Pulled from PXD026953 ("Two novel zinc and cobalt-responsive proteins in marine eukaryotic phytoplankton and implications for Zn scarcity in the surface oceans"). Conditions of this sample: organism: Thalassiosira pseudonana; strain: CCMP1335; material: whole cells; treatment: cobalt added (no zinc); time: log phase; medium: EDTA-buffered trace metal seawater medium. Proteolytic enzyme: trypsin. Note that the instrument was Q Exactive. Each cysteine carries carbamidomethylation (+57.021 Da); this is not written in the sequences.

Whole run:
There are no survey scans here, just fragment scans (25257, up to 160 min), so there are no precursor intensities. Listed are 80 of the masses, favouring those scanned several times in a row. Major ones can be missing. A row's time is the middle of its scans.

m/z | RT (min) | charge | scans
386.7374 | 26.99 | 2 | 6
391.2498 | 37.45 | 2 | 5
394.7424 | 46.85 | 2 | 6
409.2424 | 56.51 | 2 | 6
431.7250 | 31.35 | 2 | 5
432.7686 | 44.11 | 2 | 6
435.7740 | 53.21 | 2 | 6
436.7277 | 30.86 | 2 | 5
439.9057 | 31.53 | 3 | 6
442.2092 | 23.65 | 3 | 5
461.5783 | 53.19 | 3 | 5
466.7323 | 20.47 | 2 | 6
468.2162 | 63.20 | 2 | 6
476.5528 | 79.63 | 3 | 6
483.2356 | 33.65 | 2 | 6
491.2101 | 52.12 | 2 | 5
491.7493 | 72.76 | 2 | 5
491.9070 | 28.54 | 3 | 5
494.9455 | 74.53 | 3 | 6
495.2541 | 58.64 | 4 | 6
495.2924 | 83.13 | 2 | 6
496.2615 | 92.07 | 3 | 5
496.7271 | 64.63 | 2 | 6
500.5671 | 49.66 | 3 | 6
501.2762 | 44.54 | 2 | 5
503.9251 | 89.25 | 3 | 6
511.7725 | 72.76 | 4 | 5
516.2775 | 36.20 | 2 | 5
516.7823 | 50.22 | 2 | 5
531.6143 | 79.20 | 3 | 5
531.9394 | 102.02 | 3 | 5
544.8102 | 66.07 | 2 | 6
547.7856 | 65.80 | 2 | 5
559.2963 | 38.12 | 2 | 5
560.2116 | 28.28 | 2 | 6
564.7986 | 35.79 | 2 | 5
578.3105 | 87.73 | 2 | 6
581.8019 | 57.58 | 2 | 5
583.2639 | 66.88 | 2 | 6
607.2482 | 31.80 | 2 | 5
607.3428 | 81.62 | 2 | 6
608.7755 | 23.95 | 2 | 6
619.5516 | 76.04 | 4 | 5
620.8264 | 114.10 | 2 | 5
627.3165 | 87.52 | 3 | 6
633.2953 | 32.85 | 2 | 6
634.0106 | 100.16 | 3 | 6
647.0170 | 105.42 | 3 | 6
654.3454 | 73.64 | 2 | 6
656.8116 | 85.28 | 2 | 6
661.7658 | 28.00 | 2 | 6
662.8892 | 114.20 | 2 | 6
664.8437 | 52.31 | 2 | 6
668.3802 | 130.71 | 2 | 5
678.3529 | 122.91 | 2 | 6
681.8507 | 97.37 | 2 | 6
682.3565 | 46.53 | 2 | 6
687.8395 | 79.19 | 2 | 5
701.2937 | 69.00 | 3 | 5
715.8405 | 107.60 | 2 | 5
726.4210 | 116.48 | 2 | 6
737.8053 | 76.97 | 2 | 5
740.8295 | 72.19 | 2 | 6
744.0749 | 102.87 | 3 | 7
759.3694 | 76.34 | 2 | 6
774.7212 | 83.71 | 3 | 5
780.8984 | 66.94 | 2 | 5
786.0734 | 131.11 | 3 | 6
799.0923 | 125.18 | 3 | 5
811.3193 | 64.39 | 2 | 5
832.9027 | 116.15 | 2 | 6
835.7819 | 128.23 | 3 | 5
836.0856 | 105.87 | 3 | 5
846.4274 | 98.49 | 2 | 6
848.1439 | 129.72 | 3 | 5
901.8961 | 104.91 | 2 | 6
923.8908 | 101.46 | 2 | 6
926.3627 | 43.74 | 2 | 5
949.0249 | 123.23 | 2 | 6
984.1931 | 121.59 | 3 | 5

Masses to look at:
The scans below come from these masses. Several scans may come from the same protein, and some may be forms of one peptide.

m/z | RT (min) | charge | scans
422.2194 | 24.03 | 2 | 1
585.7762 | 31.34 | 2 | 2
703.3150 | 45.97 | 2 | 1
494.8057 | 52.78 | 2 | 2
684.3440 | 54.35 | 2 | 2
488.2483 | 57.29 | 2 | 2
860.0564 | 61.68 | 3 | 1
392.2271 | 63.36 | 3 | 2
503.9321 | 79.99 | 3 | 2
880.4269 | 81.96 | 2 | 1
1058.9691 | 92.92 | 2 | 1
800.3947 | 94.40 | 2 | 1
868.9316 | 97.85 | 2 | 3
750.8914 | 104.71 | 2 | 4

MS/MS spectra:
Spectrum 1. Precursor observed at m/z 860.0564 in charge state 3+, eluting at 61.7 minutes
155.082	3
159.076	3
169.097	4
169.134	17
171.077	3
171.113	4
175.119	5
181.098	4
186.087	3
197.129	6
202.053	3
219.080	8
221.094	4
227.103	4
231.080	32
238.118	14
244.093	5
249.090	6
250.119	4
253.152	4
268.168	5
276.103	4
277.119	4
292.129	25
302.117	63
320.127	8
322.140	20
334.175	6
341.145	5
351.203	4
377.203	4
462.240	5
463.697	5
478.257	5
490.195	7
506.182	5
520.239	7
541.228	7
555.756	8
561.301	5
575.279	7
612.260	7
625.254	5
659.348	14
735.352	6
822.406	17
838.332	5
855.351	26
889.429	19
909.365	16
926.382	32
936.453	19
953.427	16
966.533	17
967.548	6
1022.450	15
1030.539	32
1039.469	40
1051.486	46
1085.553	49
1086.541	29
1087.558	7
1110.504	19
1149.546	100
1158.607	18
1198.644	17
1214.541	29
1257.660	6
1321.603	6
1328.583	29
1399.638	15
Top hit: APENEANEAIAM(+15.99)TAPVAM(+15.99)EQTTEK (prob. 0.99)
From: SOUL heme-binding protein (THAPSDRAFT_22430, B8C0B7, Thalassiosira pseudonana)
Peak identities:
b2 169.097
int(APV) 268.168
int(AM(+15.99)T-H2O) 302.117
int(AM(+15.99)T) 320.127
int(PEN) 341.145
y3 377.203
y4 478.257
b5 541.228
y10^2 575.279
b6 612.260
y6 735.352
b8-NH3 838.332
b8 855.351
y8-CH4SO 889.429
b9-NH3 909.365
b9 926.382
y8 953.427
b10-NH3 1022.450
b10 1039.469
y10-CH4SO 1085.553
b11 1110.504
y10 1149.546

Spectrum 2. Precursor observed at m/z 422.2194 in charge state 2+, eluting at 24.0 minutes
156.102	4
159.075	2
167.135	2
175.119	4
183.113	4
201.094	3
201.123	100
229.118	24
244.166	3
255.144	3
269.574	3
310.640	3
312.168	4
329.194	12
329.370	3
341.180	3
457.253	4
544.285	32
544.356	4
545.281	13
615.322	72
Top hit: DLASQGPR (prob. 0.99)
From: DUF4079 domain-containing protein (THAPSDRAFT_33701, B8BZ55, Thalassiosira pseudonana)
Peak identities:
int(AS) 159.075
y1 175.119
a2 201.123
b2 229.118
y2-NH3 255.144
y3-NH3 312.168
y3 329.194
y4 457.253
y5 544.285
y6 615.322

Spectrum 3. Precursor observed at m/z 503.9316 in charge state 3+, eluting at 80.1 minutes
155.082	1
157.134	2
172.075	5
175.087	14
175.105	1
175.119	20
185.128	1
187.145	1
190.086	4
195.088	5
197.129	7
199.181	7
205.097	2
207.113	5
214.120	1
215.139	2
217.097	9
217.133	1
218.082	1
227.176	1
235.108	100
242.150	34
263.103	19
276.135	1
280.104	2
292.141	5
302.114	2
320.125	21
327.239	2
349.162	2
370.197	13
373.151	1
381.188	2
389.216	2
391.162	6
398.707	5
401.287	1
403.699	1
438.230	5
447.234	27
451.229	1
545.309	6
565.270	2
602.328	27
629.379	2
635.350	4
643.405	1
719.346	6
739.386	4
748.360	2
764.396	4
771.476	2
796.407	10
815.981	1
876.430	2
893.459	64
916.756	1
Top hit: DFGALIPGHGGVVDR (prob. 0.99)
From: Phosphatidate cytidylyltransferase (THAPSDRAFT_19058, B8C152, Thalassiosira pseudonana)
Peak identities:
int(PG) 155.082
int(AL-CO) 157.134
y1 175.119
int(AL) 185.128
int(GH) 195.088
int(LI-CO) 199.181
int(FG) 205.097
int(GGV) 214.120
int(LI) 227.176
a2 235.108
int(GAL) 242.150
b2 263.103
int(FGA) 276.135
int(PGH) 292.141
b3-H2O 302.114
b3 320.125
int(PGHG) 349.162
y7^2 370.197
b4-H2O 373.151
y3 389.216
b4 391.162
y8^2 398.707
y9-H2O^2 438.230
y9^2 447.234
y5 545.309
y6 602.328
y7 739.386
y8 796.407
y9-NH3 876.430
y9 893.459

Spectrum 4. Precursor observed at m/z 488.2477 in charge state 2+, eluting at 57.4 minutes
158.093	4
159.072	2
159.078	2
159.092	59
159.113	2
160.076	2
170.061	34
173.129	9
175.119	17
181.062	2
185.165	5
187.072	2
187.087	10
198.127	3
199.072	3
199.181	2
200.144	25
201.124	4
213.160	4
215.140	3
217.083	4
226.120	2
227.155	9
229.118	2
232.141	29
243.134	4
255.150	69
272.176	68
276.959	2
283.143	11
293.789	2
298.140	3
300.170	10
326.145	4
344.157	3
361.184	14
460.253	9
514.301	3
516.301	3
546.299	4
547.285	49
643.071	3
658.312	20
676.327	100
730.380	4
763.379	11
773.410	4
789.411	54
Top hit: WLESVEGR (prob. 0.99)
From: Signal peptidase complex subunit 1 (THAPSDRAFT_34186, B8C1V5, Thalassiosira pseudonana)
Peak identities:
y1-NH3 158.093
int(EG-CO) 159.078
immonium W 159.092
y1 175.119
int(EG) 187.072
int(ES-H2O) 199.072
int(VE-CO) 201.124
int(LE-CO) 215.140
int(ES) 217.083
int(VE) 229.118
y2 232.141
int(LE) 243.134
a2 272.176
b2 300.170
y3-NH3 344.157
y3 361.184
y4 460.253
y5 547.285
y6-H2O 658.312
y6 676.327
y7 789.411

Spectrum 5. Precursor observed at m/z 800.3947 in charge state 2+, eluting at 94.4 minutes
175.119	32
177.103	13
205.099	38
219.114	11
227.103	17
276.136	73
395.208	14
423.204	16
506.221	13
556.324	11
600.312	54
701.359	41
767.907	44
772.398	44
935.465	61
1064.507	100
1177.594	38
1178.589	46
Top hit: GFAFIEYATPEQAR (prob. 0.99)
From: RRM domain-containing protein (THAPSDRAFT_23196, B8C685, Thalassiosira pseudonana)
Peak identities:
y1 175.119
a2 177.103
b2 205.099
int(FA) 219.114
int(PE) 227.103
b3 276.136
a4 395.208
b4 423.204
y5 600.312
y6 701.359
y7 772.398
y8 935.465
y9 1064.507
y10 1177.594
y10 iso1 1178.589

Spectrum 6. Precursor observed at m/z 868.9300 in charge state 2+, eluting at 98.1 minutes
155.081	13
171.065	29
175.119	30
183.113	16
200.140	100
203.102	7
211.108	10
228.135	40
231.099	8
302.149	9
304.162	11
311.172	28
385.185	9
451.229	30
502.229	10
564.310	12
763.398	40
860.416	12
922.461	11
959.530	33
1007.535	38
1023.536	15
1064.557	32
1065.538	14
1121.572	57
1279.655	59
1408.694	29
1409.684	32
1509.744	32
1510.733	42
Top hit: NITEGTGGPFGAAIFER (prob. 0.99)
From: CMP/dCMP-type deaminase domain-containing protein (THAPSDRAFT_260925, B8BQT0, Thalassiosira pseudonana)
Peak identities:
int(GP) 155.081
y1 175.119
a2 200.140
int(TE-CO) 203.102
b2-NH3 211.108
b2 228.135
int(TE) 231.099
int(GPF) 302.149
y2 304.162
b3-H2O 311.172
y3 451.229
y4 564.310
y7 763.398
precursor-NH3^2 860.416
y9 1007.535
y10 1064.557
y11 1121.572
y13 1279.655
y14 1408.694
y15 1509.744

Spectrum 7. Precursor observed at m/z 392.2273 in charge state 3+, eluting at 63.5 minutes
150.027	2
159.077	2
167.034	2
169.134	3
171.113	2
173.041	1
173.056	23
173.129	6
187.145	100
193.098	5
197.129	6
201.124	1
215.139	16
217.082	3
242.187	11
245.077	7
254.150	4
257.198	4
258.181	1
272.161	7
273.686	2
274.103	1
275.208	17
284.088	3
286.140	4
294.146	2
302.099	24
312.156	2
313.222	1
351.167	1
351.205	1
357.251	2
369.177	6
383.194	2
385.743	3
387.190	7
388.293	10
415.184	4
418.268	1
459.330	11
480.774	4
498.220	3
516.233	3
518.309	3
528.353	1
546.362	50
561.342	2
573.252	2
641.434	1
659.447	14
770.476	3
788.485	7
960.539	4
Top hit: TLGDEISALKK (prob. 0.99)
From: DUF4079 domain-containing protein (THAPSDRAFT_33701, B8BZ55, Thalassiosira pseudonana)
Peak identities:
int(SA) 159.077
int(LG) 171.113
int(GD) 173.056
int(IS-CO) 173.129
a2 187.145
b2-H2O 197.129
int(IS) 201.124
b2 215.139
int(DE-CO) 217.082
int(LK) 242.187
int(DE) 245.077
b3-H2O 254.150
y2-H2O 257.198
y2-NH3 258.181
b3 272.161
y5^2 273.686
y2 275.208
int(GDE-H2O) 284.088
int(LGD) 286.140
int(GDE) 302.099
int(ALK) 313.222
b4-H2O 369.177
y7-H2O^2 385.743
b4 387.190
y3 388.293
int(LGDE) 415.184
y4 459.330
y9^2 480.774
b5-H2O 498.220
b5 516.233
y5-H2O 528.353
y5 546.362
y6-H2O 641.434
y6 659.447
y7-H2O 770.476
y7 788.485
y9 960.539

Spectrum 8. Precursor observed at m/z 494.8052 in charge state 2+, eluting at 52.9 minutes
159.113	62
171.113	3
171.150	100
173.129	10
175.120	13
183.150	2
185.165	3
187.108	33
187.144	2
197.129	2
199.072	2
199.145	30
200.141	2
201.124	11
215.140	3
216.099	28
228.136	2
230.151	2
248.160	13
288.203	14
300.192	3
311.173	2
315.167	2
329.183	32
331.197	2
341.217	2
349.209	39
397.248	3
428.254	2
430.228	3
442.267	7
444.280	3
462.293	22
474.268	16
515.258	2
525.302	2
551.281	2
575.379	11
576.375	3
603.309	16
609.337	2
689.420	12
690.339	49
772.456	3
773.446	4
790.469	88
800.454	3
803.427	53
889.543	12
Top hit: VVTNLITTK (prob. 0.99)
From: Citrate transporter-like domain-containing protein (THAPSDRAFT_15027, B8C1R0, Thalassiosira pseudonana)
Peak identities:
a2 171.150
int(VT-CO) 173.129
int(IT-CO) 187.144
int(IT-H2O) 197.129
b2 199.145
int(NL-CO) 200.141
int(VT) 201.124
int(IT) 215.140
int(TN) 216.099
int(NL) 228.136
y2-H2O 230.151
y2 248.160
b3 300.192
int(TNL-H2O) 311.173
int(VTN) 315.167
int(TNL) 329.183
y3-H2O 331.197
int(NLI) 341.217
y3 349.209
int(VTNL) 428.254
int(TNLI) 442.267
y4-H2O 444.280
y4 462.293
y5 575.379
y6 689.420
y7-H2O 772.456
y7-NH3 773.446
y7 790.469
y8 889.543

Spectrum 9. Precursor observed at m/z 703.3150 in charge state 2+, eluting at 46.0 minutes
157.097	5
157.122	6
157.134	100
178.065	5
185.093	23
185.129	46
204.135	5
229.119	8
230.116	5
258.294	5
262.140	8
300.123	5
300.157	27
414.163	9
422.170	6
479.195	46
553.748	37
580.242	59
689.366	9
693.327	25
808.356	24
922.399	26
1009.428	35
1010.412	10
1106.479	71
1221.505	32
Top hit: AIDPSNDLTGCDK (prob. 0.99)
From: Uncharacterized protein (THAPSDRAFT_bd1950, B8LEY7, Thalassiosira pseudonana)
Peak identities:
int(PS-CO) 157.097
a2 157.134
int(PS) 185.093
b2 185.129
int(ID) 229.119
y2 262.140
b3 300.157
int(DPSN) 414.163
y3 422.170
y4 479.195
y10^2 553.748
y5 580.242
y6 693.327
y7 808.356
y8 922.399
y9 1009.428
y10 1106.479
y11 1221.505

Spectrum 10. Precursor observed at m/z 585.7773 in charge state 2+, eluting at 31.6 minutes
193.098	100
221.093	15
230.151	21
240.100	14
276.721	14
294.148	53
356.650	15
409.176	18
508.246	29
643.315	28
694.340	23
Top hit: GYQQSVVDM(+15.99)K (prob. 0.99)
From: Secreted protein (THAPSDRAFT_2343, B8BU34, Thalassiosira pseudonana)
Peak identities:
a2 193.098
b2 221.093
y2-CH4SO 230.151
y2 294.148
y3 409.176
y4 508.246
y6 694.340

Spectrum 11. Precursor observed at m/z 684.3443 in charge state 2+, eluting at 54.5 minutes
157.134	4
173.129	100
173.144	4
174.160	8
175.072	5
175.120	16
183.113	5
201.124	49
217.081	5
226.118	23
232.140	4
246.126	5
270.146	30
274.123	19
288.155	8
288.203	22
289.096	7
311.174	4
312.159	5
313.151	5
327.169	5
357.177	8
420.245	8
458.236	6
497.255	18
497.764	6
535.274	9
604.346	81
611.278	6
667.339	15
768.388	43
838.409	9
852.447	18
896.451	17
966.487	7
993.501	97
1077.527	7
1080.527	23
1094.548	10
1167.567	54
Top hit: SLSSPQTSYEIR (prob. 0.99)
From: SOUL heme-binding protein (THAPSDRAFT_22430, B8C0B7, Thalassiosira pseudonana)
Peak identities:
a2 173.129
int(SS) 175.072
y1 175.120
b2-H2O 183.113
b2 201.124
int(PQ) 226.118
b3-H2O 270.146
b3 288.155
y2 288.203
int(SPQ) 313.151
int(PQT) 327.169
b4-H2O 357.177
y8^2 497.255
y5 667.339
y6 768.388
y7 896.451
y8 993.501
y9 1080.527
y10 1167.567

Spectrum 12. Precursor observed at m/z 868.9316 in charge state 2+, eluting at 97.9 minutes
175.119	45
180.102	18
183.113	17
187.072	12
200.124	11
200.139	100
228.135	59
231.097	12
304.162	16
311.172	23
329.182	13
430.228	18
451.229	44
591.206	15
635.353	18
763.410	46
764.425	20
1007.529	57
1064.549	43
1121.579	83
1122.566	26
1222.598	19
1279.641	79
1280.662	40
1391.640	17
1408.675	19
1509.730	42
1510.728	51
The same precursor as scan 6 and at about the same time. Shared peaks include that scan's y3, y7, y9, y10, y11, y13, y14 and y15.
Top hit: NITEGTGGPFGAAIFER (prob. 0.99)
From: CMP/dCMP-type deaminase domain-containing protein (THAPSDRAFT_260925, B8BQT0, Thalassiosira pseudonana)
Peak identities:
y1 175.119
int(EG) 187.072
a2 200.139
b2 228.135
int(TE) 231.097
y2 304.162
b3-H2O 311.172
b3 329.182
y3 451.229
y5 635.353
y7 763.410
y9 1007.529
y10 1064.549
y11 1121.579
y13 1279.641
y14-NH3 1391.640
y14 1408.675
y15 1509.730
y15 iso1 1510.728

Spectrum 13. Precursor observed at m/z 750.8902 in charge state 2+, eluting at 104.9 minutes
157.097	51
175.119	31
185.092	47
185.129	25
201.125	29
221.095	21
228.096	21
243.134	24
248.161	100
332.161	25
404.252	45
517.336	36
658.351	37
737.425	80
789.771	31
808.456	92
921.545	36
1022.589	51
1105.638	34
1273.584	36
Top hit: SPFM(+15.99)TLAGYIGVTK (prob. 0.99)
From: SOUL heme-binding protein (THAPSDRAFT_22430, B8C0B7, Thalassiosira pseudonana)
Peak identities:
a2 157.097
b2 185.092
int(LA) 185.129
int(VT) 201.125
int(GY) 221.095
y2 248.161
b3 332.161
y4 404.252
y5 517.336
y7 737.425
y8 808.456
y9 921.545
y10 1022.589

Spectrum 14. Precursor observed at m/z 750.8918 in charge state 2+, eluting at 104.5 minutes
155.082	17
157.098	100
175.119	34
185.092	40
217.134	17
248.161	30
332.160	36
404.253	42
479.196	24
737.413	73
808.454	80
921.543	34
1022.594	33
Same precursor as scan 13 and at about the same time. Shared peaks include scan 13's b2, b3, y2, y4, y7, y8, y9 and y10.
Top hit: SPFM(+15.99)TLAGYIGVTK (prob. 0.99)
From: SOUL heme-binding protein (THAPSDRAFT_22430, B8C0B7, Thalassiosira pseudonana)
Peak identities:
a2 157.098
b2 185.092
y2 248.161
b3 332.160
y4 404.253
b4 479.196
y7 737.413
y8 808.454
y9 921.543
y10 1022.594

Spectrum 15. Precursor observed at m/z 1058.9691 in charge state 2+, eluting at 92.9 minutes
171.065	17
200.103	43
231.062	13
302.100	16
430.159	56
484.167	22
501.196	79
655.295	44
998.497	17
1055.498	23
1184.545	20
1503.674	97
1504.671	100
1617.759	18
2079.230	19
Top hit: DDAQAIGFDEGPVFEESYK (prob. 0.99)
From: CMP/dCMP-type deaminase domain-containing protein (THAPSDRAFT_260925, B8BQT0, Thalassiosira pseudonana)
Peak identities:
int(AQ) 200.103
b2 231.062
b3 302.100
b4 430.159
b5-NH3 484.167
b5 501.196
y5 655.295
y8 998.497
y9 1055.498
y10 1184.545
y13 1503.674
y13 iso1 1504.671

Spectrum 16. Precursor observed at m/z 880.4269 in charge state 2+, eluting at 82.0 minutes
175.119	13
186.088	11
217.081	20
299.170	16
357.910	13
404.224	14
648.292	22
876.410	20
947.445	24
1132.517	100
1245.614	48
Top hit: TDLNAINAALDEDTQR (prob. 0.99)
From: Secreted protein (THAPSDRAFT_2343, B8BU34, Thalassiosira pseudonana)
Peak identities:
y1 175.119
int(NA) 186.088
b2 217.081
int(LNA) 299.170
y3 404.224
y5 648.292
y7 876.410
y8 947.445
y10 1132.517
y11 1245.614

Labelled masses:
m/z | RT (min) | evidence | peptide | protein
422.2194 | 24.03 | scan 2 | DLASQGPR | DUF4079 domain-containing protein (B8BZ55)
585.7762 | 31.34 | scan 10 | GYQQSVVDM(+15.99)K | Secreted protein (B8BU34)
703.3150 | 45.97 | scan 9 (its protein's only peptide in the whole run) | AIDPSNDLTGCDK | Uncharacterized protein (B8LEY7) (rests on one peptide)
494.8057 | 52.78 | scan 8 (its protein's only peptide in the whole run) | VVTNLITTK | Citrate transporter-like domain-containing protein (B8C1R0) (rests on one peptide)
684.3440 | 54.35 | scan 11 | SLSSPQTSYEIR | SOUL heme-binding protein (B8C0B7)
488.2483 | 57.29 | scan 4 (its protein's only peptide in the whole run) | WLESVEGR | Signal peptidase complex subunit 1 (B8C1V5) (rests on one peptide)
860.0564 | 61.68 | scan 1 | APENEANEAIAM(+15.99)TAPVAM(+15.99)EQTTEK | SOUL heme-binding protein (B8C0B7)
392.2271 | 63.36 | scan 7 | TLGDEISALKK | DUF4079 domain-containing protein (B8BZ55)
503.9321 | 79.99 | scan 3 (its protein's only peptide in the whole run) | DFGALIPGHGGVVDR | Phosphatidate cytidylyltransferase (B8C152) (rests on one peptide)
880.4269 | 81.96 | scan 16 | TDLNAINAALDEDTQR | Secreted protein (B8BU34)
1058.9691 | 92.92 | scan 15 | DDAQAIGFDEGPVFEESYK | CMP/dCMP-type deaminase domain-containing protein (B8BQT0)
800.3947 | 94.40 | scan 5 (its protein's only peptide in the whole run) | GFAFIEYATPEQAR | RRM domain-containing protein (B8C685) (rests on one peptide)
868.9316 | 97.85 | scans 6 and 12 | NITEGTGGPFGAAIFER | CMP/dCMP-type deaminase domain-containing protein (B8BQT0)
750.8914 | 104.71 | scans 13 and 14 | SPFM(+15.99)TLAGYIGVTK | SOUL heme-binding protein (B8C0B7)

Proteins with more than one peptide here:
- Scans 1, 11, 13 and 14: 3 peptides of SOUL heme-binding protein (THAPSDRAFT_22430, B8C0B7, Thalassiosira pseudonana). These scans cover residues 22-33 and 54-91 of its 216 residues.
- Scans 2 and 7: 2 peptides of DUF4079 domain-containing protein (THAPSDRAFT_33701, B8BZ55, Thalassiosira pseudonana). These scans cover residues 53-63 and 101-108 of its 209 residues.
- Scans 6, 12 and 15: 2 peptides of CMP/dCMP-type deaminase domain-containing protein (THAPSDRAFT_260925, B8BQT0, Thalassiosira pseudonana). These scans cover residues 37-53 and 136-154 of its 183 residues.
- Scans 10 and 16: 2 peptides of Secreted protein (THAPSDRAFT_2343, B8BU34, Thalassiosira pseudonana). These scans cover residues 154-163 and 189-204 of its 273 residues.